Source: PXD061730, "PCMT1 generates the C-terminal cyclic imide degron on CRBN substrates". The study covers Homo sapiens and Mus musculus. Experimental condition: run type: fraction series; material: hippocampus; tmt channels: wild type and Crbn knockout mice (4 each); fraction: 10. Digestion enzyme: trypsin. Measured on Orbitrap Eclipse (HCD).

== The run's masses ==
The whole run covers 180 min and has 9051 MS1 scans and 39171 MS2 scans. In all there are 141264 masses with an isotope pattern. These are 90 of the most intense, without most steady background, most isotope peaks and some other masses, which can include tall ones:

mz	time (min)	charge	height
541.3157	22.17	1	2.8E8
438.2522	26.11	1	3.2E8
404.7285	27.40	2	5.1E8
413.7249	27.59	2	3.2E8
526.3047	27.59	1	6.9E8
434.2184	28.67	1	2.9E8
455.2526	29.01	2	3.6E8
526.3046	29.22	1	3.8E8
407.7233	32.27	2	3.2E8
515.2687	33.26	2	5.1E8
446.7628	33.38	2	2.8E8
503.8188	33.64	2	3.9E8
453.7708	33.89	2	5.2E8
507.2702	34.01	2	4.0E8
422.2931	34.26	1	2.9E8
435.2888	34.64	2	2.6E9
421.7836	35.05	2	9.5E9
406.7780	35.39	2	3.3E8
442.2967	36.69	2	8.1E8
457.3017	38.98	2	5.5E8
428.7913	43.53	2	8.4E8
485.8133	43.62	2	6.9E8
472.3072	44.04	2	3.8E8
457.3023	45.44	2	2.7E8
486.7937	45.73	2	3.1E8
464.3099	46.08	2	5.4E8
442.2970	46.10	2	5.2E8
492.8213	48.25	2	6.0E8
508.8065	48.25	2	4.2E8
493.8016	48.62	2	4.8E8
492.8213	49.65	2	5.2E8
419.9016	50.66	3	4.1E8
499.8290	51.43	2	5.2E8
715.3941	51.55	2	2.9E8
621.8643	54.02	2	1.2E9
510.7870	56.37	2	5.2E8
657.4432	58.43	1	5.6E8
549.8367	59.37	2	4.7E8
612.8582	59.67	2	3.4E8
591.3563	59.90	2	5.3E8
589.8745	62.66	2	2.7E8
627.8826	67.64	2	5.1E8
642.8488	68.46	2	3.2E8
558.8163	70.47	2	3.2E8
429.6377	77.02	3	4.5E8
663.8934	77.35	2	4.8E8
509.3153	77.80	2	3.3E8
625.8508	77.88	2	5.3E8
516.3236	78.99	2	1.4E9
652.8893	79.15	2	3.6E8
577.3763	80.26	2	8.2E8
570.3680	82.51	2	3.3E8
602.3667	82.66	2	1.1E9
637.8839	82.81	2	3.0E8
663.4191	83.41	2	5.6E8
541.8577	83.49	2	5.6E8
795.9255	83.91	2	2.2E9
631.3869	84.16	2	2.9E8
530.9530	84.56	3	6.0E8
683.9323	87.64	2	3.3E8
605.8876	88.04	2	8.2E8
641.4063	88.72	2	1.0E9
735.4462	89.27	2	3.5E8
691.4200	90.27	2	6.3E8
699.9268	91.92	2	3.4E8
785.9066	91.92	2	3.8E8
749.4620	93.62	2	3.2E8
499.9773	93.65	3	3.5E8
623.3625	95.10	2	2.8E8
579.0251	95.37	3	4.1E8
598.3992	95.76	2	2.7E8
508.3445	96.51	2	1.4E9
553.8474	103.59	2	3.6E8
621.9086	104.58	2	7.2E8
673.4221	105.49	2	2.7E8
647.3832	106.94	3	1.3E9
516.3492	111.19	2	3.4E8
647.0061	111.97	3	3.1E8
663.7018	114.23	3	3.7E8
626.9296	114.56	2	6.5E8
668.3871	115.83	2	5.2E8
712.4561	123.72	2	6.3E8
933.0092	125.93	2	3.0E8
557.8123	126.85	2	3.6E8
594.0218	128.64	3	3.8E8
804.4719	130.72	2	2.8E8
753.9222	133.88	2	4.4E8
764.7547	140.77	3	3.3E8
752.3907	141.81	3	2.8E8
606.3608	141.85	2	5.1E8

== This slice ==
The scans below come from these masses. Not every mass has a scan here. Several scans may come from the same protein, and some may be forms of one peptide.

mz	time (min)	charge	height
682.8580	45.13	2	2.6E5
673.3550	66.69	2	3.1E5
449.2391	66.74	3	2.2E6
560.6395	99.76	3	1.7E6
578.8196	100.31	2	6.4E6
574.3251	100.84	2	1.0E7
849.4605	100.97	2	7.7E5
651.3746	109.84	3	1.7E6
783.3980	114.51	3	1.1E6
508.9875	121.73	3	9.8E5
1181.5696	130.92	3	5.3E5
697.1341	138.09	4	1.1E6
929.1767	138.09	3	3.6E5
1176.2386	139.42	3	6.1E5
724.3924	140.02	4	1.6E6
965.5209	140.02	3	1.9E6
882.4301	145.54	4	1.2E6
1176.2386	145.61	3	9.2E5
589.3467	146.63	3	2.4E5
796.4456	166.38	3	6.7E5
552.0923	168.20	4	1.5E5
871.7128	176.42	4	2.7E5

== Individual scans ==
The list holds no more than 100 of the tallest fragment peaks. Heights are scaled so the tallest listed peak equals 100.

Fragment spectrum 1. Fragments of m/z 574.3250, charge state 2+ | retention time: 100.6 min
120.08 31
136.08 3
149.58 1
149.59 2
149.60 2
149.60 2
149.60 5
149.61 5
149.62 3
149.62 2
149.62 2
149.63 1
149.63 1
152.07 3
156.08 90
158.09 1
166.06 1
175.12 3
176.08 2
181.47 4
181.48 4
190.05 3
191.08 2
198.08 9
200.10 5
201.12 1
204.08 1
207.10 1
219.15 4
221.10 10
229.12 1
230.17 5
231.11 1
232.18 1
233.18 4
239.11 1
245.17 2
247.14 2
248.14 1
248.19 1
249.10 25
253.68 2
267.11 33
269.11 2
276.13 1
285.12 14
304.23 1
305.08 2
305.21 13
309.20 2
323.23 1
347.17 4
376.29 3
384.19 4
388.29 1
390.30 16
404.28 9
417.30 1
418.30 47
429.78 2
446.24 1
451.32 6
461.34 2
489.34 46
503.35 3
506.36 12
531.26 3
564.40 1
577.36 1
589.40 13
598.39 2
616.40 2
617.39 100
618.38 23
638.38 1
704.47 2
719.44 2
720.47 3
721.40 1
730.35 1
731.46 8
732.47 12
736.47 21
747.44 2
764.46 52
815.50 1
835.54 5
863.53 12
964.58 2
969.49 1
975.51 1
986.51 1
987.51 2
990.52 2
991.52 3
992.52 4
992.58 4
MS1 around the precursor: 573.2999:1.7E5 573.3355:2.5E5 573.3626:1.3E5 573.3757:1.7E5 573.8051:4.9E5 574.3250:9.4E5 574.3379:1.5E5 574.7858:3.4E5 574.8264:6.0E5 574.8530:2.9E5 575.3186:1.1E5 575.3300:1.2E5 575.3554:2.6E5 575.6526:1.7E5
Sequences that fit:
  [+304.2071]-LAQFVEH - firm, 98%
From: Spectrin alpha chain, non-erythrocytic 1 (Sptan1, P16546) (or a close relative)
Assigned peaks: 120.08 (imm. F), 156.08 (y1), 200.10 (int AQ), 201.12 (int VE-CO), 219.15 (int FV-CO), 229.12 (int VE), 247.14 (int FV), 248.14 (int QF-CO), 267.11 (y2-H2O), 276.13 (int QF), 285.12 (y2), 305.21 (whole tag), 347.17 (int AQF), 384.19 (y3), 390.30 (a1), 418.30 (b1), 446.24 (int AQFV), 461.34 (a2), 489.34 (b2), 531.26 (y4), 589.40 (a3), 617.39 (b3), 730.35 (y6), 736.47 (a4), 747.44 (b4-NH3), 764.46 (b4), 835.54 (a5), 863.53 (b5), 964.58 (a6), 992.58 (b6)

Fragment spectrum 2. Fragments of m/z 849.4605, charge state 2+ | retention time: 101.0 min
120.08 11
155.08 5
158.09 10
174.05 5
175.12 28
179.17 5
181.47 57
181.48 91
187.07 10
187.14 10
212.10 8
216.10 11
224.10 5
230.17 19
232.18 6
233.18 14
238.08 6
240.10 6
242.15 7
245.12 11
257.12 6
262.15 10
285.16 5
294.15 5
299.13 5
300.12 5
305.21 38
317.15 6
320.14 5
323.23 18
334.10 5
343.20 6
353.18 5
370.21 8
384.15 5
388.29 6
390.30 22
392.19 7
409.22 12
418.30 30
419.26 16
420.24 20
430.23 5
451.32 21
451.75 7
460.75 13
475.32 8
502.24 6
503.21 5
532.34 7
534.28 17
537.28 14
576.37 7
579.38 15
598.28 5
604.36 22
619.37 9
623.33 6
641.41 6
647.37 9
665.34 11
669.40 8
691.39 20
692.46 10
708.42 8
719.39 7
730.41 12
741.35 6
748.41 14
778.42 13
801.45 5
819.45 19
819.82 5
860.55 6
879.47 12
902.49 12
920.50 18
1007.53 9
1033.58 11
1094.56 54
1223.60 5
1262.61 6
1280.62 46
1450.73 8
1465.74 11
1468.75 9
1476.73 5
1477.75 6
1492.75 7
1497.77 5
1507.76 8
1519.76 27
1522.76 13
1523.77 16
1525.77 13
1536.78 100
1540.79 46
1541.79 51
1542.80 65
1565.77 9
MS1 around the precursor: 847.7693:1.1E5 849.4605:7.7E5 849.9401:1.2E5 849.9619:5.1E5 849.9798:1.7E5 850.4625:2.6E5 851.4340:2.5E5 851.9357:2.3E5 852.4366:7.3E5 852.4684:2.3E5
Sequences that fit:
  [+304.2071]-LGESQTLQQFSR - firm, 99%
From: Spectrin alpha chain, non-erythrocytic 1 (Sptan1, P16546)
Assigned peaks: 120.08 (imm. F), 158.09 (y1-NH3), 175.12 (y1), 245.12 (y2-NH3), 262.15 (y2), 299.13 (int SQT-H2O), 305.21 (whole tag), 317.15 (int SQT), 343.20 (int QTL), 370.21 (int LQQ), 390.30 (a1), 392.19 (y3-NH3), 409.22 (y3), 418.30 (b1), 430.23 (int SQTL), 475.32 (b2), 537.28 (y4), 576.37 (a3), 604.36 (b3), 665.34 (y5), 691.39 (b4), 778.42 (y6), 801.45 (b5-H2O), 819.45 (b5), 879.47 (y7), 902.49 (b6-H2O), 920.50 (b6), 1007.53 (y8), 1033.58 (b7), 1094.56 (y9), 1223.60 (y10), 1262.61 (y11-H2O), 1280.62 (y11)

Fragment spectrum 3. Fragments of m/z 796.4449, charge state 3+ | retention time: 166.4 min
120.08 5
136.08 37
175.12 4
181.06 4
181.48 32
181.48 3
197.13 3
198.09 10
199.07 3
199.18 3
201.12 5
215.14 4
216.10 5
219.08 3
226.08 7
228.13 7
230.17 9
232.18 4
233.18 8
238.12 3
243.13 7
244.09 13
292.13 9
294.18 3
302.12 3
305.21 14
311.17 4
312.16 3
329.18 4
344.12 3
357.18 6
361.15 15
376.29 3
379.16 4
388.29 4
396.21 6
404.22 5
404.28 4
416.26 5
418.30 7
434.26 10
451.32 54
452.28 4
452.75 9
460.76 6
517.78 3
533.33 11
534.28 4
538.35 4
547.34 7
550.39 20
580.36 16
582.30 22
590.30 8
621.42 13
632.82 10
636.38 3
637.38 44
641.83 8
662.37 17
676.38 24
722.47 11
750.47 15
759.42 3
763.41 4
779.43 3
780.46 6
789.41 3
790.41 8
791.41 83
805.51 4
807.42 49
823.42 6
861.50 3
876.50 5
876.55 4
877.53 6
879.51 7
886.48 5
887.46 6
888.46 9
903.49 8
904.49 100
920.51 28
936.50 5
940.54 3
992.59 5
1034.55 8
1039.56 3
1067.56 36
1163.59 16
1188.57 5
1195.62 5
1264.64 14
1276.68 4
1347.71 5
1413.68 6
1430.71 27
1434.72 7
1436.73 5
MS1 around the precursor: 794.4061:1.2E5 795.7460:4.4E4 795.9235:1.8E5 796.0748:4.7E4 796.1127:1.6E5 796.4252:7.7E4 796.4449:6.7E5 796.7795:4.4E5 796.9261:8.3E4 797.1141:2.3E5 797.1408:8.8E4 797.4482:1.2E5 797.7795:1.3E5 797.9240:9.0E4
Sequences that fit:
  [+304.2071]-Q[+0.9840]VEELYQSLLELGEK[+304.2071] - firm, 99%
From: Spectrin alpha chain, non-erythrocytic 1 (Sptan1, P16546)
Assigned peaks: 136.08 (imm. Y), 198.09 (int QS-H2O), 201.12 (int SL), 215.14 (int EL-CO), 216.10 (int QS), 243.13 (int EL), 292.13 (int YQ), 305.21 (whole tag), 311.17 (int QSL-H2O), 329.18 (int QSL), 361.15 (int YQS-H2O), 379.16 (int YQS), 434.26 (b1), 451.32 (y1), 533.33 (b2), 580.36 (y2), 637.38 (y3), 662.37 (b3), 750.47 (y4), 763.41 (a4), 791.41 (b4), 861.50 (y5-H2O), 876.50 (a5), 879.51 (y5), 886.48 (b5-H2O), 904.49 (b5), 992.59 (y6), 1039.56 (a6), 1067.56 (b6), 1195.62 (b7), 1264.64 (b8-H2O)

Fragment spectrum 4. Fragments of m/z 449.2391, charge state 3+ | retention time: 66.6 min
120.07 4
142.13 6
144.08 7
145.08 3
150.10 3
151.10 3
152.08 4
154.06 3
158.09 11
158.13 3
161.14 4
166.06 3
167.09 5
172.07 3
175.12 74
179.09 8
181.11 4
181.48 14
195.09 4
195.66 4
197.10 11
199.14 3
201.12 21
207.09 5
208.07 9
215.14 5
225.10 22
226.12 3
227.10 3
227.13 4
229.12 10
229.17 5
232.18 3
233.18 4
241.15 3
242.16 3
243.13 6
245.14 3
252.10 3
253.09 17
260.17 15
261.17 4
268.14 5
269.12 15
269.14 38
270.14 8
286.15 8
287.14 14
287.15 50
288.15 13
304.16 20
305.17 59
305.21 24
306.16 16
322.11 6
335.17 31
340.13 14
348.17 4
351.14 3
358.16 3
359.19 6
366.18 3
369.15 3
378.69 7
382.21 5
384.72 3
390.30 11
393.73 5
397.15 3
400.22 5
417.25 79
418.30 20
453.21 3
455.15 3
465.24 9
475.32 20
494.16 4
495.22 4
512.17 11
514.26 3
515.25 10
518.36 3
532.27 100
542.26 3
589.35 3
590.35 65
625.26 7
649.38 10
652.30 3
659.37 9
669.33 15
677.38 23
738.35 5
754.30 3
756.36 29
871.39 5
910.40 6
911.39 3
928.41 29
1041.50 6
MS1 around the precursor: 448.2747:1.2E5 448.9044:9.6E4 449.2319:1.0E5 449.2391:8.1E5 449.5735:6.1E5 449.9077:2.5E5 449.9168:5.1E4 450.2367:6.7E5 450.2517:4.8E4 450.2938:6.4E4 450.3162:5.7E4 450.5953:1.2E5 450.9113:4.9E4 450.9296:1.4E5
Sequences that fit:
  [+304.2071]-LGDSHDLQ[+0.9840]R - firm, 99%
From: Spectrin alpha chain, non-erythrocytic 1 (Sptan1, P16546)
Assigned peaks: 158.09 (y1-NH3), 175.12 (y1), 197.10 (int SH-CO), 201.12 (int DL-CO), 207.09 (int SH-H2O), 215.14 (int LQ[+0.9840]-CO), 225.10 (int SH), 229.12 (int DL), 243.13 (int LQ[+0.9840]), 253.09 (int HD), 286.15 (y2-H2O), 287.14 (y2-NH3), 304.16 (y2), 305.21 (whole tag), 322.11 (int DSH-H2O), 335.17 (y5++), 340.13 (int DSH), 358.16 (int DLQ[+0.9840]), 366.18 (int HDL), 378.69 (y6++), 390.30 (a1), 397.15 (int GDSH), 400.22 (y3-NH3), 417.25 (y3), 418.30 (b1), 453.21 (int SHDL), 455.15 (int DSHD), 465.24 (b6++), 475.32 (b2), 495.22 (int HDLQ[+0.9840]), 514.26 (y4-H2O), 515.25 (y4-NH3), 532.27 (y4), 590.35 (b3), 649.38 (a4), 652.30 (y5-NH3), 659.37 (b4-H2O), 669.33 (y5), 677.38 (b4), 738.35 (y6-H2O), 756.36 (y6), 871.39 (y7), 910.40 (y8-H2O), 911.39 (y8-NH3), 928.41 (y8)

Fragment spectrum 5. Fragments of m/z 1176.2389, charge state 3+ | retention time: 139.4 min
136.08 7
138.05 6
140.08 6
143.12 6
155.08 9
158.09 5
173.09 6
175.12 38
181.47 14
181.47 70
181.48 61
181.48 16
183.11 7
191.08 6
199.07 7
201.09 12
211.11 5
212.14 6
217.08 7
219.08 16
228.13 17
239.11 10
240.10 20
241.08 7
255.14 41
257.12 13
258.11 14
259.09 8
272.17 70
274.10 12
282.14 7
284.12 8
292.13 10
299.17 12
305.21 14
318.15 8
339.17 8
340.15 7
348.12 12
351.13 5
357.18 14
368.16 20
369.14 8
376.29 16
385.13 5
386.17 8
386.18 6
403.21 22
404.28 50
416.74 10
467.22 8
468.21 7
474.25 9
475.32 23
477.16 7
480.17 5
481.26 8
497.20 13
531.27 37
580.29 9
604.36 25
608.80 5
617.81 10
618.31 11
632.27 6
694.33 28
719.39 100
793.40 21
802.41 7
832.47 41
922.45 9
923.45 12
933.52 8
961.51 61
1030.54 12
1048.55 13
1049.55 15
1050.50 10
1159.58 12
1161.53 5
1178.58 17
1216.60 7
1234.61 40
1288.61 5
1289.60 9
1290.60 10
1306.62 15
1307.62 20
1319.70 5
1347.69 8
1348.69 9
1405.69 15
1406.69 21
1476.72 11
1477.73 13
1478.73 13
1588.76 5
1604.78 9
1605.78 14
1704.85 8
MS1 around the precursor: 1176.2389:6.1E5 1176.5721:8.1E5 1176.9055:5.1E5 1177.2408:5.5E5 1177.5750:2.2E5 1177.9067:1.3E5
Sequences that fit:
  [+304.2071]-VAEDLESEGLM[+15.9949]AEEVQAVQQQEVYGAMPR - firm, 99%
From: Spectrin alpha chain, non-erythrocytic 1 (Sptan1, P16546)
Assigned peaks: 136.08 (imm. Y), 158.09 (y1-NH3), 173.09 (int AE-CO), 175.12 (y1), 191.08 (int M[+15.9949]A-CO), 199.07 (int ES-H2O), 201.09 (int AE), 217.08 (int ES), 219.08 (int M[+15.9949]A), 228.13 (int VQ), 240.10 (int QE-H2O), 241.08 (int EE-H2O), 255.14 (y2-NH3), 257.12 (int QQ), 258.11 (int QE), 259.09 (int EE), 272.17 (y2), 274.10 (int SEG), 292.13 (int YGA), 299.17 (int VQA), 305.21 (whole tag), 318.15 (int GLM[+15.9949]), 339.17 (int EVQ-H2O), 348.12 (int M[+15.9949]AE), 357.18 (int EVQ), 368.16 (int QQE-H2O), 376.29 (a1), 386.17 (int QQE), 386.18 (y3-NH3), 403.21 (y3), 404.28 (b1), 474.25 (y4), 475.32 (b2), 477.16 (int M[+15.9949]AEE), 531.27 (y5), 604.36 (b3), 694.33 (y6), 719.39 (b4), 793.40 (y7), 832.47 (b5), 922.45 (y8), 933.52 (a6), 961.51 (b6), 1030.54 (b7-H2O), 1048.55 (b7), 1049.55 (b7 isotope), 1050.50 (y9), 1159.58 (b8-H2O), 1161.53 (y10-NH3), 1216.60 (b9-H2O), 1234.61 (b9), 1288.61 (y11-H2O), 1289.60 (y11-NH3), 1290.60 (y11-NH3 isotope), 1306.62 (y11), 1307.62 (y11 isotope), 1319.70 (a10), 1347.69 (b10), 1348.69 (b10 isotope), 1405.69 (y12), 1406.69 (y12 isotope), 1476.72 (y13), 1477.73 (y13 isotope), 1478.73 (y13 2nd isotope), 1604.78 (y14), 1605.78 (y14 isotope)

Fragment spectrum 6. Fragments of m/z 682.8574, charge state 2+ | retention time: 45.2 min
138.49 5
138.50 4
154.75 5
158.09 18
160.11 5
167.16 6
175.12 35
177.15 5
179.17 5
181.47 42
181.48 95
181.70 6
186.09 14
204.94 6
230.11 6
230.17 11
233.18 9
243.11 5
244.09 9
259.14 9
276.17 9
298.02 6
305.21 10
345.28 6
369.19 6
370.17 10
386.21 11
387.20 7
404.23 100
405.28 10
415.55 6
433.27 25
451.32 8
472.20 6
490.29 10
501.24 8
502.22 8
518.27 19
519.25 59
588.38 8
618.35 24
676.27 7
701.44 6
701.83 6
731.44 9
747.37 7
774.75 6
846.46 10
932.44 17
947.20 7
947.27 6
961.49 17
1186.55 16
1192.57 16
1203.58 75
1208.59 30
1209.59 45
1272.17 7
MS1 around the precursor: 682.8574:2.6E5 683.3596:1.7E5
Sequences that fit:
  [+304.2071]-QGQIDN[+0.9840]QTR - firm, 99%
From: Spectrin alpha chain, non-erythrocytic 1 (Sptan1, P16546)
Assigned peaks: 158.09 (y1-NH3), 175.12 (y1), 186.09 (int GQ), 230.11 (int QT), 244.09 (int N[+0.9840]Q), 259.14 (y2-NH3), 276.17 (y2), 305.21 (whole tag), 386.21 (y3-H2O), 387.20 (y3-NH3), 404.23 (y3), 405.28 (a1), 433.27 (b1), 472.20 (int QIDN[+0.9840]), 490.29 (b2), 501.24 (y4-H2O), 502.22 (y4-NH3), 519.25 (y4), 618.35 (b3), 731.44 (b4), 846.46 (b5), 932.44 (y8), 961.49 (b6)

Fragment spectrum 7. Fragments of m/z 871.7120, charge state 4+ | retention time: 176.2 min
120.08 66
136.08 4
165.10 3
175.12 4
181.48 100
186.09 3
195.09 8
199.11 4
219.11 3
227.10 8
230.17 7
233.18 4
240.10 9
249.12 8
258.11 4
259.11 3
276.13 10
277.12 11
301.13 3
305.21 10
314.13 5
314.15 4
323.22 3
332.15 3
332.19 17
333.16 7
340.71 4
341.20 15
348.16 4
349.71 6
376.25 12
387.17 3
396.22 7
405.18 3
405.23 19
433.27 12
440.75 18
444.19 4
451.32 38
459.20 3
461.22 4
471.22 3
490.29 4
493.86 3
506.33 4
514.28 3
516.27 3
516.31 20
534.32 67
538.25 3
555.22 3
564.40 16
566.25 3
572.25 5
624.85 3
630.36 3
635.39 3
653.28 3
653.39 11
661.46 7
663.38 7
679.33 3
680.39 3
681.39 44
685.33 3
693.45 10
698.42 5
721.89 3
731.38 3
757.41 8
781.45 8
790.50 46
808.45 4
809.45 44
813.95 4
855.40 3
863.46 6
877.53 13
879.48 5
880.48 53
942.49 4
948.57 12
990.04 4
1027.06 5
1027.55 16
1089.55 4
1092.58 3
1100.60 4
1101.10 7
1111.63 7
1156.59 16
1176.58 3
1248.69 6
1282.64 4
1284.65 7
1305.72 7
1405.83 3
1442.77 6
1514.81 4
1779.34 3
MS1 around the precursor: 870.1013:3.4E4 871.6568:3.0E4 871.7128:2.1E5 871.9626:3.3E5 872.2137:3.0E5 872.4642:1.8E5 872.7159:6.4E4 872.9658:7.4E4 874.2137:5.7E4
Sequences that fit:
  [+304.2071]-AGTFQAFEQFGQQLLAHGHYASPEIK[+304.2071] - firm, 99%
From: Spectrin alpha chain, non-erythrocytic 1 (Sptan1, P16546)
Assigned peaks: 120.08 (imm. F), 136.08 (imm. Y), 186.09 (int GQ), 195.09 (int HG), 199.11 (int PE-CO), 219.11 (int AF), 227.10 (int PE), 240.10 (int EQ-H2O), 249.12 (int TF), 258.11 (int EQ), 259.11 (int FE-H2O), 276.13 (int FQ), 277.12 (int FE), 301.13 (int HY), 305.21 (whole tag), 314.13 (int SPE), 314.15 (int GQQ), 332.15 (int HGH), 333.16 (int QFG), 348.16 (int AFE), 376.25 (b1), 387.17 (int FEQ-H2O), 405.18 (int FEQ), 433.27 (b2), 451.32 (y1), 459.20 (int HYAS), 461.22 (int QFGQ), 506.33 (a3), 516.31 (b3-H2O), 534.32 (b3), 564.40 (y2), 624.85 (y8++), 653.39 (a4), 663.38 (b4-H2O), 681.39 (b4), 693.45 (y3), 721.89 (y10++), 757.41 (y11++), 781.45 (a5), 790.50 (y4), 809.45 (b5), 813.95 (y12++), 863.46 (b6-NH3), 877.53 (y5), 880.48 (b6), 948.57 (y6), 990.04 (y15-NH3++), 1027.06 (y16++), 1027.55 (b7), 1100.60 (y17++), 1101.10 (y17++ isotope), 1111.63 (y7), 1156.59 (b8), 1248.69 (y8), 1284.65 (b9), 1305.72 (y9), 1442.77 (y10)

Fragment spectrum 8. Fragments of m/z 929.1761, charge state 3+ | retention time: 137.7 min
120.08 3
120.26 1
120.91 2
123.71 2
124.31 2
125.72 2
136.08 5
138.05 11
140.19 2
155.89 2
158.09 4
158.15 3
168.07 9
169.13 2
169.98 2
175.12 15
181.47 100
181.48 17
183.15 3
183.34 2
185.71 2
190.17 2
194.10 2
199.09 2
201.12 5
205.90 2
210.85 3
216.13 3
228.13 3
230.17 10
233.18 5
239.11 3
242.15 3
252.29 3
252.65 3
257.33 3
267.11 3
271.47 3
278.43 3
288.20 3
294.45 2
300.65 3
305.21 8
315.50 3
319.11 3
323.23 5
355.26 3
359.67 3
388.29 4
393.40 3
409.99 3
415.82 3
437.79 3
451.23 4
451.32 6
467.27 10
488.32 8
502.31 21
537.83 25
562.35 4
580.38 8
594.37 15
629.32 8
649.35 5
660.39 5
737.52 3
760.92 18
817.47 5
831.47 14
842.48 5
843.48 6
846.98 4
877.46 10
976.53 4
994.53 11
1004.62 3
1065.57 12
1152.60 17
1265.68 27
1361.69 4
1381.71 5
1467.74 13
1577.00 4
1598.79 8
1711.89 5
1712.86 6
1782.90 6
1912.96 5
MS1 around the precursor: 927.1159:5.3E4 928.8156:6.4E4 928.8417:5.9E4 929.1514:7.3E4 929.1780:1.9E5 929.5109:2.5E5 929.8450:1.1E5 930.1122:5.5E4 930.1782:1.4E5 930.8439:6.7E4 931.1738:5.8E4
Sequences that fit:
  [+304.2071]-K[+304.2071]HEALMSDLSAYGSSIQALR - firm, 99%
From: Spectrin alpha chain, non-erythrocytic 1 (Sptan1, P16546)
Assigned peaks: 136.08 (imm. Y), 158.09 (y1-NH3), 175.12 (y1), 288.20 (y2), 305.21 (whole tag), 437.79 (b2++), 451.23 (int HEAL), 502.31 (b3++), 537.83 (b4++), 594.37 (b5++), 737.52 (b1), 760.92 (b8++), 817.47 (b9++), 831.47 (y8), 976.53 (y9-H2O), 994.53 (y9), 1065.57 (y10), 1152.60 (y11), 1265.68 (y12), 1467.74 (y14), 1598.79 (y15), 1782.90 (y17)

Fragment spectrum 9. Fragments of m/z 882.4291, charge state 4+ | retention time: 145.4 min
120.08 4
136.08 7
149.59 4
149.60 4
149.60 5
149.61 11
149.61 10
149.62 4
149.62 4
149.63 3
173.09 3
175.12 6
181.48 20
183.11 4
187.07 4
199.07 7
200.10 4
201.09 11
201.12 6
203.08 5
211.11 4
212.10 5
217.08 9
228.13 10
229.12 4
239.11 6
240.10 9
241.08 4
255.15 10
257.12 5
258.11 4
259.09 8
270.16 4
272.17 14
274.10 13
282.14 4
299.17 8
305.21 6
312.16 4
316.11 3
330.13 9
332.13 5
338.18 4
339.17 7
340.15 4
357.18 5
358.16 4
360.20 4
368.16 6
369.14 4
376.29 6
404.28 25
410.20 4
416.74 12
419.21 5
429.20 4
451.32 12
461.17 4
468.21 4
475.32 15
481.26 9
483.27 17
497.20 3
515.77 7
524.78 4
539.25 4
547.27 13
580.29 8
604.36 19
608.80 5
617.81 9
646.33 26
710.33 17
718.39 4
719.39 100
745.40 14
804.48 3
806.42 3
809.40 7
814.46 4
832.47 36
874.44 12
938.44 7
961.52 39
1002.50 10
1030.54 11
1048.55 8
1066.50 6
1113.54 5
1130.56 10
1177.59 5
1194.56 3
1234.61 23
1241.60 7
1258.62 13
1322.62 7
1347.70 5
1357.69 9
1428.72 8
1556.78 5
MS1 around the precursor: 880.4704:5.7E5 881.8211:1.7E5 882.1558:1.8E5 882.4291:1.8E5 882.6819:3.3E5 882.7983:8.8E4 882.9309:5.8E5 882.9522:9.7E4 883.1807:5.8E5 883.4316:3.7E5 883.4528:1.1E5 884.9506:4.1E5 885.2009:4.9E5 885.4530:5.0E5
Same neutral mass as scan 5, at another charge, but 6 min later. A modification may sit on another residue here, which would move the fragments between the two sites. Shared peaks include that scan's b4, b5, b6, b7, b9, b10, y1 and y2.
Sequences that fit:
  [+304.2071]-VAEDLESEGLMAEEVQAVQQQEVYGAM[+15.9949]PR - firm, 99%
From: Spectrin alpha chain, non-erythrocytic 1 (Sptan1, P16546)
Assigned peaks: 136.08 (imm. Y), 173.09 (int AE-CO), 175.12 (y1), 187.07 (int EG), 199.07 (int ES-H2O), 200.10 (int QA), 201.09 (int AE), 201.12 (int DL-CO), 203.08 (int MA), 217.08 (int ES), 228.13 (int VQ), 229.12 (int DL), 240.10 (int QE-H2O), 241.08 (int EE-H2O), 255.15 (y2-NH3), 257.12 (int QQ), 258.11 (int QE), 259.09 (int EE), 272.17 (y2), 274.10 (int SEG), 299.17 (int VQA), 305.21 (whole tag), 316.11 (int AED), 330.13 (int AEE), 332.13 (int MAE), 339.17 (int EVQ-H2O), 340.15 (int EDL-H2O), 357.18 (int EVQ), 358.16 (int EDL), 376.29 (a1), 404.28 (b1), 419.21 (y3), 429.20 (int AEDL), 461.17 (int MAEE), 475.32 (b2), 483.27 (y5-CH4SO), 547.27 (y5), 604.36 (b3), 646.33 (y6-CH4SO), 710.33 (y6), 719.39 (b4), 745.40 (y7-CH4SO), 804.48 (a5), 809.40 (y7), 814.46 (b5-H2O), 832.47 (b5), 874.44 (y8-CH4SO), 938.44 (y8), 961.52 (b6), 1002.50 (y9-CH4SO), 1030.54 (b7-H2O), 1048.55 (b7), 1066.50 (y9), 1130.56 (y10-CH4SO), 1177.59 (b8), 1194.56 (y10), 1234.61 (b9), 1258.62 (y11-CH4SO), 1322.62 (y11), 1347.70 (b10), 1357.69 (y12-CH4SO), 1428.72 (y13-CH4SO), 1556.78 (y14-CH4SO)

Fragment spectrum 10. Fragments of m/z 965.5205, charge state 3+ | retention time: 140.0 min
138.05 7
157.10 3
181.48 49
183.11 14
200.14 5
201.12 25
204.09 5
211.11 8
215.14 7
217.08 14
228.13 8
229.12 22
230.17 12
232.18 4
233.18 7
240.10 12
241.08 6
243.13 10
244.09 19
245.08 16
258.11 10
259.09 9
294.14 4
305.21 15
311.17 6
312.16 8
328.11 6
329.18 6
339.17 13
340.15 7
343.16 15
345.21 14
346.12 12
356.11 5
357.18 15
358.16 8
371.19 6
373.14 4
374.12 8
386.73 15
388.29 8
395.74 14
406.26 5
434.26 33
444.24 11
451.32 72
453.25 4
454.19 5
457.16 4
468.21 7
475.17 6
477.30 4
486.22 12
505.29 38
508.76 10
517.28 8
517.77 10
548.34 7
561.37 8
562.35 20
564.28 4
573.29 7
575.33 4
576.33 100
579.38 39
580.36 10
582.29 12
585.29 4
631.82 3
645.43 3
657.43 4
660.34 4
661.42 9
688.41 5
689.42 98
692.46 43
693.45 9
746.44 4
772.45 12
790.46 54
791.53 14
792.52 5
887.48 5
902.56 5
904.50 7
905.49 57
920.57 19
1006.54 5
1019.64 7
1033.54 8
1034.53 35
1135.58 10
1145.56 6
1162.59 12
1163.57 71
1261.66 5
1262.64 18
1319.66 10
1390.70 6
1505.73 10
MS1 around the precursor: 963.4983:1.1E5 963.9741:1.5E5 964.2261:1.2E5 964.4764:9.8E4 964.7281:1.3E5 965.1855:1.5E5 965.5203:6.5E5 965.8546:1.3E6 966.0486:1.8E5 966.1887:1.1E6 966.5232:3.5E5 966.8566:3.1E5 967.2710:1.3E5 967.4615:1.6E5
Sequences that fit:
  [+304.2071]-EAALTN[+0.9840]EEVGADLEQVEVLQK[+304.2071] - firm, 99%
From: Spectrin alpha chain, non-erythrocytic 1 (Sptan1, P16546)
Assigned peaks: 157.10 (int VG), 200.14 (int QV-CO), 201.12 (int EV-CO), 211.11 (int EV-H2O), 215.14 (int LT), 217.08 (int TN[+0.9840]), 228.13 (int QV), 229.12 (int EV), 240.10 (int EQ-H2O), 241.08 (int EE-H2O), 243.13 (int LE), 244.09 (int GAD), 245.08 (int N[+0.9840]E), 258.11 (int EQ), 259.09 (int EE), 305.21 (whole tag), 328.11 (int TN[+0.9840]E-H2O), 339.17 (int EQV-H2O), 340.15 (int EEV-H2O), 343.16 (int VGAD), 346.12 (int TN[+0.9840]E), 356.11 (int N[+0.9840]EE-H2O), 357.18 (int EQV), 358.16 (int EEV), 371.19 (int LEQ), 374.12 (int N[+0.9840]EE), 406.26 (a1), 434.26 (b1), 451.32 (y1), 475.17 (int TN[+0.9840]EE), 477.30 (a2), 486.22 (int DLEQ), 505.29 (b2), 548.34 (a3), 561.37 (y2-H2O), 562.35 (y2-NH3), 576.33 (b3), 579.38 (y2), 661.42 (a4), 689.42 (b4), 692.46 (y3), 772.45 (b5-H2O), 790.46 (b5), 791.53 (y4), 887.48 (b6-H2O), 902.56 (y5-H2O), 905.49 (b6), 920.57 (y5), 1006.54 (a7), 1019.64 (y6), 1034.53 (b7), 1135.58 (a8), 1145.56 (b8-H2O), 1163.57 (b8), 1262.64 (b9), 1319.66 (b10), 1390.70 (b11), 1505.73 (b12)

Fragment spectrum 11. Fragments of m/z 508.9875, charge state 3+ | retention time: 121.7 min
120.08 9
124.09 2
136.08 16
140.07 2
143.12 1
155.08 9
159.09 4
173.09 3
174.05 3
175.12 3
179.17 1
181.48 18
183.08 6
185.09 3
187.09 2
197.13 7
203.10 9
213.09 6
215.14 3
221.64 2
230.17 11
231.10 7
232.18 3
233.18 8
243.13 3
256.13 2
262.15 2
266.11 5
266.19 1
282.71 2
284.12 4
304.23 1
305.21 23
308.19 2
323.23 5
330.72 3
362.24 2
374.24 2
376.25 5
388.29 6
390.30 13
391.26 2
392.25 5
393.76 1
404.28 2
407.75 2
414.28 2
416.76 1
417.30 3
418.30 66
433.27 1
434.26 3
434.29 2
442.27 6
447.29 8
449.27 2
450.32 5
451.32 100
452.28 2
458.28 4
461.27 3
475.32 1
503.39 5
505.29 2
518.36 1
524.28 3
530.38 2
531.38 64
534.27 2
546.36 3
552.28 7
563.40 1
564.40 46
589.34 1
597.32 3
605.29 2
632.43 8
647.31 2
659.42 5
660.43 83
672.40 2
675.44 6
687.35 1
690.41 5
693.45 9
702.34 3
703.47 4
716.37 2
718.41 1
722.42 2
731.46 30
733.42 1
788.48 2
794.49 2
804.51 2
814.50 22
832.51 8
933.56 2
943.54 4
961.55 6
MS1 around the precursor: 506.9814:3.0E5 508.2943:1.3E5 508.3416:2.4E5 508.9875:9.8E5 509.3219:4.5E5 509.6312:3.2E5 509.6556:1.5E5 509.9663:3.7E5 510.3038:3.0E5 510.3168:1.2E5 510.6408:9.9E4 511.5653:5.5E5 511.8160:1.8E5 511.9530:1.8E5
Sequences that fit:
  [+304.2071]-LLEATELK[+304.2071] - firm, 99%
From: Spectrin alpha chain, non-erythrocytic 1 (Sptan1, P16546)
Assigned peaks: 155.08 (int AT-H2O), 173.09 (int AT), 203.10 (int TE-CO), 213.09 (int TE-H2O), 215.14 (int LE-CO), 231.10 (int TE), 243.13 (int LE), 282.71 (y2++), 305.21 (whole tag), 390.30 (a1), 418.30 (b1), 433.27 (y5++), 434.29 (y1-NH3), 451.32 (y1), 503.39 (a2), 531.38 (b2), 564.40 (y2), 632.43 (a3), 660.43 (b3), 675.44 (y3-H2O), 693.45 (y3), 703.47 (a4), 731.46 (b4), 794.49 (y4), 804.51 (a5), 814.50 (b5-H2O), 832.51 (b5), 933.56 (a6), 943.54 (b6-H2O), 961.55 (b6)

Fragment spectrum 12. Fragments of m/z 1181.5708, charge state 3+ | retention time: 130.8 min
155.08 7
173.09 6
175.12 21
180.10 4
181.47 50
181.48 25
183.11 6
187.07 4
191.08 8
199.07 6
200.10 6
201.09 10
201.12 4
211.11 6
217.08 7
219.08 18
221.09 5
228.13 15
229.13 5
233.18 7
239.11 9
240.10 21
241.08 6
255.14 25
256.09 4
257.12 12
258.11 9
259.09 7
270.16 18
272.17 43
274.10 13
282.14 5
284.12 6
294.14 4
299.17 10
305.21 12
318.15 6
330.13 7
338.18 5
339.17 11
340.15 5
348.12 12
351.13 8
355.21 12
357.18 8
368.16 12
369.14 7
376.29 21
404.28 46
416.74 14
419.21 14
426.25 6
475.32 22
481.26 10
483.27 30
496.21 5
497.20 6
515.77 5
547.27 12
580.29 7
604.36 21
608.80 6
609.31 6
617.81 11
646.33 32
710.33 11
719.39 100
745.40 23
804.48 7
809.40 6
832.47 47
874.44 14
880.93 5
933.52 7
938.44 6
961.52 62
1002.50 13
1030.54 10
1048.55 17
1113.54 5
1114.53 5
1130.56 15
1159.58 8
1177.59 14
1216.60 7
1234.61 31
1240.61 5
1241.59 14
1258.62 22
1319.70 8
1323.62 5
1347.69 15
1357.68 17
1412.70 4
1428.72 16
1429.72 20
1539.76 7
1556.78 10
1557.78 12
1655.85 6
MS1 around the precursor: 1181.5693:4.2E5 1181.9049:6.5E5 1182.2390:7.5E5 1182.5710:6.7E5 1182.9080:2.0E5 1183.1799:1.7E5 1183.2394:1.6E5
Relative to scan 5, this peptide measures about 16.00 Da heavier. Shared peaks include scan 5's b4, b5, b6, b7, b9, b10, y1 and y2. Moved by the same mass: that scan's y3 to 419.21, y5 to 547.27, y6 to 710.33, y7 to 809.40, y8 to 938.44.
Sequences that fit:
  [+304.2071]-VAEDLESEGLM[+15.9949]AEEVQAVQQQEVYGAM[+15.9949]PR - firm, 99%
From: Spectrin alpha chain, non-erythrocytic 1 (Sptan1, P16546)
Assigned peaks: 173.09 (int AE-CO), 175.12 (y1), 187.07 (int EG), 191.08 (int M[+15.9949]A-CO), 199.07 (int ES-H2O), 200.10 (int QA), 201.09 (int AE), 217.08 (int ES), 219.08 (int M[+15.9949]A), 221.09 (int YG), 228.13 (int VQ), 229.13 (int QQ-CO), 240.10 (int QE-H2O), 241.08 (int EE-H2O), 255.14 (y2-NH3), 256.09 (int SEG-H2O), 257.12 (int QQ), 258.11 (int QE), 259.09 (int EE), 272.17 (y2), 274.10 (int SEG), 299.17 (int VQA), 305.21 (whole tag), 318.15 (int GLM[+15.9949]), 330.13 (int AEE), 339.17 (int EVQ-H2O), 348.12 (int M[+15.9949]AE), 355.21 (y3-CH4SO), 357.18 (int EVQ), 376.29 (a1), 404.28 (b1), 419.21 (y3), 426.25 (y4-CH4SO), 475.32 (b2), 483.27 (y5-CH4SO), 547.27 (y5), 604.36 (b3), 646.33 (y6-CH4SO), 710.33 (y6), 719.39 (b4), 745.40 (y7-CH4SO), 804.48 (a5), 809.40 (y7), 832.47 (b5), 874.44 (y8-CH4SO), 933.52 (a6), 938.44 (y8), 961.52 (b6), 1002.50 (y9-CH4SO), 1030.54 (b7-H2O), 1048.55 (b7), 1130.56 (y10-CH4SO), 1159.58 (b8-H2O), 1177.59 (b8), 1216.60 (b9-H2O), 1234.61 (b9), 1258.62 (y11-CH4SO), 1319.70 (a10), 1347.69 (b10), 1357.68 (y12-CH4SO), 1428.72 (y13-CH4SO), 1429.72 (y13-CH4SO isotope), 1556.78 (y14-CH4SO), 1557.78 (y14-CH4SO isotope), 1655.85 (y15-CH4SO)

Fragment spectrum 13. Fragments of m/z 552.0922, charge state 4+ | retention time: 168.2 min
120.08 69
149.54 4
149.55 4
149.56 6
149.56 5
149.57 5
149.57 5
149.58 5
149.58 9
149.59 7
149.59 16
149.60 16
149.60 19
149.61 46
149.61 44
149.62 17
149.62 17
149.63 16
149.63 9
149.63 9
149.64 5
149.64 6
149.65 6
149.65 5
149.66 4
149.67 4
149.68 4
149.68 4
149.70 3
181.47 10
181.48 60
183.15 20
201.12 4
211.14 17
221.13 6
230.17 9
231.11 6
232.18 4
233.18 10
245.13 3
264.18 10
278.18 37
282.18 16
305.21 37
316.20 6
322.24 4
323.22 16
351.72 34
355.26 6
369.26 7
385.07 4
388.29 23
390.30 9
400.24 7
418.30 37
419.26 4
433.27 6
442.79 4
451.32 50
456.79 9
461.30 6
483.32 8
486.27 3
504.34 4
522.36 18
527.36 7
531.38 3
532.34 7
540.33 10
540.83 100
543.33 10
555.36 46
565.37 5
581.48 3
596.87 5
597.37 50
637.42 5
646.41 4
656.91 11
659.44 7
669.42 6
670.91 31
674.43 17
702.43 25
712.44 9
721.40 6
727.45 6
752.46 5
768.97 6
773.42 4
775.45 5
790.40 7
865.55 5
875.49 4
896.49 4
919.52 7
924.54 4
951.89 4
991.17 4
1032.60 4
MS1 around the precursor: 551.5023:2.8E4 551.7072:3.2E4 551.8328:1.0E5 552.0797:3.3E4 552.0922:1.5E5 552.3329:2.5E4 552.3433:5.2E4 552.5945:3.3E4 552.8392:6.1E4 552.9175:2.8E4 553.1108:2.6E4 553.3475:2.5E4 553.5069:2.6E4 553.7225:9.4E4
Sequences that fit:
  [+304.2071]-K[+304.2071]VEDLFLT[-18.0106]FAK[+304.2071] - good, 90%
From: Spectrin alpha chain, non-erythrocytic 1 (Sptan1, P16546)
Assigned peaks: 120.08 (imm. F), 305.21 (whole tag), 369.26 (b1++), 433.27 (y5++), 451.32 (y1), 483.32 (b3++), 504.34 (y2-H2O), 522.36 (y2), 540.83 (b4++), 597.37 (b5++), 669.42 (y3), 670.91 (b6++), 727.45 (b7++), 752.46 (y4), 768.97 (b8++), 865.55 (y5)

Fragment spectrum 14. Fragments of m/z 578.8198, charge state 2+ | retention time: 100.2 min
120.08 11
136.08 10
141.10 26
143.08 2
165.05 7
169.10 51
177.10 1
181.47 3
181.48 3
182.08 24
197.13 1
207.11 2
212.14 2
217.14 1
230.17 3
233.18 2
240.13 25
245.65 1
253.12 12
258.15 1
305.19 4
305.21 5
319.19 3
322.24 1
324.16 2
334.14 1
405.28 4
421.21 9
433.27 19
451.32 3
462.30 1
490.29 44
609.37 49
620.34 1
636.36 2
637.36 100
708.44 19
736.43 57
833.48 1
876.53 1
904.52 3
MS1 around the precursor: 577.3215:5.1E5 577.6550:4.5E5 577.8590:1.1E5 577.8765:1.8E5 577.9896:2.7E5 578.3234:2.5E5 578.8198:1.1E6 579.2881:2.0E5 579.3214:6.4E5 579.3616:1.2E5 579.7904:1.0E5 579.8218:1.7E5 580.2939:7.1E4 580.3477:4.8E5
Sequences that fit:
  [+304.2071]-QGFVPAAY - firm, 99%
From: Spectrin alpha chain, non-erythrocytic 1 (Sptan1, P16546)
Assigned peaks: 120.08 (imm. F), 136.08 (imm. Y), 141.10 (int PA-CO), 143.08 (int AA), 169.10 (int PA), 182.08 (y1), 197.13 (int VP), 240.13 (int PAA), 253.12 (y2), 305.21 (whole tag), 324.16 (y3), 405.28 (a1), 421.21 (y4), 433.27 (b1), 462.30 (a2), 490.29 (b2), 609.37 (a3), 620.34 (b3-NH3), 637.36 (b3), 708.44 (a4), 736.43 (b4), 833.48 (b5), 876.53 (a6), 904.52 (b6)

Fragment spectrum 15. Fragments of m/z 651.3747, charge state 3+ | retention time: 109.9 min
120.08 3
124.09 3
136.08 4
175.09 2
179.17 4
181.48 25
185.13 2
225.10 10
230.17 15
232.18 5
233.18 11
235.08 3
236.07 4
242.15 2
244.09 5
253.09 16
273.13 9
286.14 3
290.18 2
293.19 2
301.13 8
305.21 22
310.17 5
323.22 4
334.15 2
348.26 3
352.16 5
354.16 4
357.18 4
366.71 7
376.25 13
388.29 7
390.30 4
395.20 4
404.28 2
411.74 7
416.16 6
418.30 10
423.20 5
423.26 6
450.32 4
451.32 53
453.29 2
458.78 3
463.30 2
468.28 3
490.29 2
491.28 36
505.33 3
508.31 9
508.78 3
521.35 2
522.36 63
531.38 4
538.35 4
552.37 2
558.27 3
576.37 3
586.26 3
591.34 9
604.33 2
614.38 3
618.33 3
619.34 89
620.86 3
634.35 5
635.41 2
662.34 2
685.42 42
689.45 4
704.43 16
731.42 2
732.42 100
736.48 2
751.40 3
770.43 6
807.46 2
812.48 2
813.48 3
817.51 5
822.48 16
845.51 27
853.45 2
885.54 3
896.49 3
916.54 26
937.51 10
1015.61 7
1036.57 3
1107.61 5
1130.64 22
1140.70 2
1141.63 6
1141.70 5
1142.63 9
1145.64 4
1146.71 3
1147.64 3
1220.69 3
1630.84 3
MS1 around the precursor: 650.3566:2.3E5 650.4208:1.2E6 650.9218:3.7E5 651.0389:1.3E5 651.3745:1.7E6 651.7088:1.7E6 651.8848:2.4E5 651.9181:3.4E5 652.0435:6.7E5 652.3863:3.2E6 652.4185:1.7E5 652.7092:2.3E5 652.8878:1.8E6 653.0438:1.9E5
Sequences that fit:
  [+304.2071]-ADQLIAVDHYAK[+304.2071] - firm, 99%
From: Spectrin alpha chain, non-erythrocytic 1 (Sptan1, P16546)
Assigned peaks: 136.08 (imm. Y), 185.13 (int IA), 225.10 (int DH-CO), 242.15 (int QL), 244.09 (int DQ), 253.09 (int DH), 273.13 (int HY-CO), 286.14 (int AVD), 301.13 (int HY), 305.21 (whole tag), 348.26 (a1), 352.16 (int VDH), 357.18 (int DQL), 376.25 (b1), 411.74 (y4++), 416.16 (int DHY), 423.20 (int AVDH), 451.32 (y1), 491.28 (b2), 505.33 (y2-NH3), 522.36 (y2), 591.34 (a3), 619.34 (b3), 634.35 (b9++), 685.42 (y3), 704.43 (a4), 731.42 (y10++), 732.42 (b4), 751.40 (b11++), 817.51 (a5), 822.48 (y4), 845.51 (b5), 916.54 (b6), 937.51 (y5), 1015.61 (b7), 1036.57 (y6), 1107.61 (y7), 1130.64 (b8), 1220.69 (y8)

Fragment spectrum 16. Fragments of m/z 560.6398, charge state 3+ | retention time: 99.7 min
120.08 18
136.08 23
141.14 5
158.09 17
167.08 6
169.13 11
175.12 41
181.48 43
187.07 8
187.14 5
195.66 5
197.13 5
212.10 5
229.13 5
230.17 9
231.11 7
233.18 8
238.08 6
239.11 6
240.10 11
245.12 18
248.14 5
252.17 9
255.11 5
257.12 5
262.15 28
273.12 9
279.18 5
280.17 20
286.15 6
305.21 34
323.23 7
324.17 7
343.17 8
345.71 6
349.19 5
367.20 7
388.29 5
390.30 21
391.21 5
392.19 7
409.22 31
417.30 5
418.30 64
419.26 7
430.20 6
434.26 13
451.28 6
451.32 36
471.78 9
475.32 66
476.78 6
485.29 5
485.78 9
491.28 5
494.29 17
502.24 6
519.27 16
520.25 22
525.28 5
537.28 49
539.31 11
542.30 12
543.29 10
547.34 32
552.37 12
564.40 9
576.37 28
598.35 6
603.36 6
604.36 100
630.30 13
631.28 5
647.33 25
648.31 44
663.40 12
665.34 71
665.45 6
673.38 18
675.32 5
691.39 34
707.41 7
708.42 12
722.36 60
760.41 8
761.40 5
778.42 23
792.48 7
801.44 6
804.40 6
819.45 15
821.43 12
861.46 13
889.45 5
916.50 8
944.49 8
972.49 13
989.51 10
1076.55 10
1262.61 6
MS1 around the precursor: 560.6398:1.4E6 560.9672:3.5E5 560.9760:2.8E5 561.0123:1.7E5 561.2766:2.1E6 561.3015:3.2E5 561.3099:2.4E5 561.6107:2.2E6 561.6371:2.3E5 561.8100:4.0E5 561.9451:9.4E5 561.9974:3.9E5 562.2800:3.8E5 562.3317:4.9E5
Sequences that fit: no confident match

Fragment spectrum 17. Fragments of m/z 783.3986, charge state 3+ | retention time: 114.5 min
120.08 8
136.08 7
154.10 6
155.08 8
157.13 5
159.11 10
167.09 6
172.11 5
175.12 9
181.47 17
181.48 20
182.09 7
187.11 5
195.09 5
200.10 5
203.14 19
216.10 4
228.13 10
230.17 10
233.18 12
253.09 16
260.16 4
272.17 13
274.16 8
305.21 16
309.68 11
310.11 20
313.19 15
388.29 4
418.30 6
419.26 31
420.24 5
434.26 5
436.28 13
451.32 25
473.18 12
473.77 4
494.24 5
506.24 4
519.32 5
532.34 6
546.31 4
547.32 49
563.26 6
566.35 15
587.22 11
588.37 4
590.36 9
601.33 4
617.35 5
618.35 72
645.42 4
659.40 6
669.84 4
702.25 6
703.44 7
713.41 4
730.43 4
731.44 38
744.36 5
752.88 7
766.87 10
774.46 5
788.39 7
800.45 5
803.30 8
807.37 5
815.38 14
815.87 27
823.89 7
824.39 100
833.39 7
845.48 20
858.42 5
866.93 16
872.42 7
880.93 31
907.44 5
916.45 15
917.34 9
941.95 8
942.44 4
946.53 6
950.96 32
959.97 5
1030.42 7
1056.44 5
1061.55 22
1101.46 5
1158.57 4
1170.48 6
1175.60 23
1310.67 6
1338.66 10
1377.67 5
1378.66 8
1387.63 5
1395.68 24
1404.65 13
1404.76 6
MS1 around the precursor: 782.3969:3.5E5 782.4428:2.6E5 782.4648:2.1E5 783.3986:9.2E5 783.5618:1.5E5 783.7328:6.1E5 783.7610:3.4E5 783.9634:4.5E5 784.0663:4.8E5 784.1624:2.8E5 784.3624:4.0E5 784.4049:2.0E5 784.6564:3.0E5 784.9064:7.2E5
Sequences that fit:
  [+304.2071]-NQALNTDNYGHDLASVQAL - firm, 99%
From: Spectrin alpha chain, non-erythrocytic 1 (Sptan1, P16546)
Assigned peaks: 136.08 (imm. Y), 159.11 (int SV-CO), 167.09 (int GH-CO), 172.11 (int QA-CO), 187.11 (int SV), 195.09 (int GH), 200.10 (int QA), 203.14 (y2), 216.10 (int NT), 228.13 (int LN), 253.09 (int HD), 305.21 (whole tag), 310.11 (int GHD), 313.19 (y3-H2O), 419.26 (b1), 473.18 (int YGHD), 519.32 (a2), 547.32 (b2), 590.36 (a3), 601.33 (b3-NH3), 618.35 (b3), 703.44 (a4), 731.44 (b4), 766.87 (b11++), 815.38 (b12-H2O++), 815.87 (b12-NH3++), 824.39 (b12++), 845.48 (b5), 872.42 (b13-NH3++), 880.93 (b13++), 907.44 (b14-H2O++), 916.45 (b14++), 946.53 (b6), 950.96 (b15-H2O++), 959.97 (b15++), 1061.55 (b7), 1158.57 (b8-NH3), 1175.60 (b8), 1310.67 (a9), 1338.66 (b9), 1377.67 (b10-H2O), 1378.66 (b10-NH3), 1395.68 (b10)

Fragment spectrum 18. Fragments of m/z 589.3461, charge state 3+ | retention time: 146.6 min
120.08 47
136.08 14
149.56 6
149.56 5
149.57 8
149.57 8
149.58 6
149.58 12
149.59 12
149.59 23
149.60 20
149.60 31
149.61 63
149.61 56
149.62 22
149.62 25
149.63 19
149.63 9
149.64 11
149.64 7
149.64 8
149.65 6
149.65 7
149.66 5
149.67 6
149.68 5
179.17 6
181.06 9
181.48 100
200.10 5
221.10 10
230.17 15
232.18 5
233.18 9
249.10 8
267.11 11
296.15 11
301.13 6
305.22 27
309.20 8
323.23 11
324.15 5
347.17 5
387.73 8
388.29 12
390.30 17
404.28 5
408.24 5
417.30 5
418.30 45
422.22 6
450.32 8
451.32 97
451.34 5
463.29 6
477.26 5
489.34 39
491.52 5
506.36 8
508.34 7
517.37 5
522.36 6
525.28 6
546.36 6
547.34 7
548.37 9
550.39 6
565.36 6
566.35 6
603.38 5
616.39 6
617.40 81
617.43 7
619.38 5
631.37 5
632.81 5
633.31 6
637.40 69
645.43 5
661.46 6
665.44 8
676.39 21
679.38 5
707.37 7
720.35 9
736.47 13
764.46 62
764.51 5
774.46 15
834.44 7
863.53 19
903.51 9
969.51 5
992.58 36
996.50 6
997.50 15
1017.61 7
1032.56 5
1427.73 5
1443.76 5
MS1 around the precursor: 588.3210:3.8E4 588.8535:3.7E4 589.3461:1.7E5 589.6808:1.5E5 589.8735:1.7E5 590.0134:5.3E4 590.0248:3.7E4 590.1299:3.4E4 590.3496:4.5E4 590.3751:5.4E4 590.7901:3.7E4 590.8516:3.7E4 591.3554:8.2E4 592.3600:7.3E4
Compared with scan 1, this peptide measures about 618.38 Da heavier. The peaks in common include that scan's b1, b2, b3, b4, b5 and b6. Shifted by that mass: that scan's y1 to 774.46 (y3 here), y2 to 903.51 (y4 here).
Sequences that fit:
  [+304.2071]-LAQFVEHWK[+304.2071] - firm, 99%
From: Spectrin alpha chain, non-erythrocytic 1 (Sptan1, P16546)
Assigned peaks: 120.08 (imm. F), 305.22 (whole tag), 347.17 (int AQF), 387.73 (y3++), 390.30 (a1), 418.30 (b1), 451.32 (y1), 489.34 (b2), 617.40 (b3), 637.40 (y2), 736.47 (a4), 764.46 (b4), 774.46 (y3), 863.53 (b5), 903.51 (y4), 992.58 (b6)

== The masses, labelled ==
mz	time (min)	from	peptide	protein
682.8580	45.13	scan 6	[+304.2071]-QGQIDN[+0.9840]QTR	Sptan1
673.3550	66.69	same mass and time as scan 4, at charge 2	[+304.2071]-LGDSHDLQ[+0.9840]R	Sptan1
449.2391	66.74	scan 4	[+304.2071]-LGDSHDLQ[+0.9840]R	Sptan1
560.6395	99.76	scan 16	not assigned	-
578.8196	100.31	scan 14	[+304.2071]-QGFVPAAY	Sptan1
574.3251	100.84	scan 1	[+304.2071]-LAQFVEH	Sptan1 (or a close relative)
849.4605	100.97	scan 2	[+304.2071]-LGESQTLQQFSR	Sptan1
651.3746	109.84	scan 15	[+304.2071]-ADQLIAVDHYAK[+304.2071]	Sptan1
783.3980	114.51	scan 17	[+304.2071]-NQALNTDNYGHDLASVQAL	Sptan1
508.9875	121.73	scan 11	[+304.2071]-LLEATELK[+304.2071]	Sptan1
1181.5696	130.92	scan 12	[+304.2071]-VAEDLESEGLM[+15.9949]AEEVQAVQQQEVYGAM[+15.9949]PR	Sptan1
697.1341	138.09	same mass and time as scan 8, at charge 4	[+304.2071]-K[+304.2071]HEALMSDLSAYGSSIQALR	Sptan1
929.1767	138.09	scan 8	[+304.2071]-K[+304.2071]HEALMSDLSAYGSSIQALR	Sptan1
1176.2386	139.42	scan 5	[+304.2071]-VAEDLESEGLM[+15.9949]AEEVQAVQQQEVYGAMPR	Sptan1
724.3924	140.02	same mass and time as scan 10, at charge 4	[+304.2071]-EAALTN[+0.9840]EEVGADLEQVEVLQK[+304.2071]	Sptan1
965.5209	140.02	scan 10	[+304.2071]-EAALTN[+0.9840]EEVGADLEQVEVLQK[+304.2071]	Sptan1
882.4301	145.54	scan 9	[+304.2071]-VAEDLESEGLMAEEVQAVQQQEVYGAM[+15.9949]PR	Sptan1
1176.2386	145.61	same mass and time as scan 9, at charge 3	[+304.2071]-VAEDLESEGLMAEEVQAVQQQEVYGAM[+15.9949]PR	Sptan1
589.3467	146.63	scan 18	[+304.2071]-LAQFVEHWK[+304.2071]	Sptan1
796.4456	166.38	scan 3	[+304.2071]-Q[+0.9840]VEELYQSLLELGEK[+304.2071]	Sptan1
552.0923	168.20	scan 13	[+304.2071]-K[+304.2071]VEDLFLT[-18.0106]FAK[+304.2071]	Sptan1
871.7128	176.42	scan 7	[+304.2071]-AGTFQAFEQFGQQLLAHGHYASPEIK[+304.2071]	Sptan1

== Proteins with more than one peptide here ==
- Scans 1, 2, 3, 4, 5, 6, 7, 8, 9, 10, 11, 12, 13, 14, 15, 17 and 18: 15 peptides of Spectrin alpha chain, non-erythrocytic 1 (Sptan1, P16546). These scans cover residues 663-670, 931-950, 1013-1020, 1046-1054, 1068-1082, 1111-1131, 1153-1181, 1253-1271, 1335-1343, 1392-1417, 1508-1519, 1547-1558, 1845-1853 and 2088-2098 of its 2472 residues. 1 of the peptides could also come from a close relative.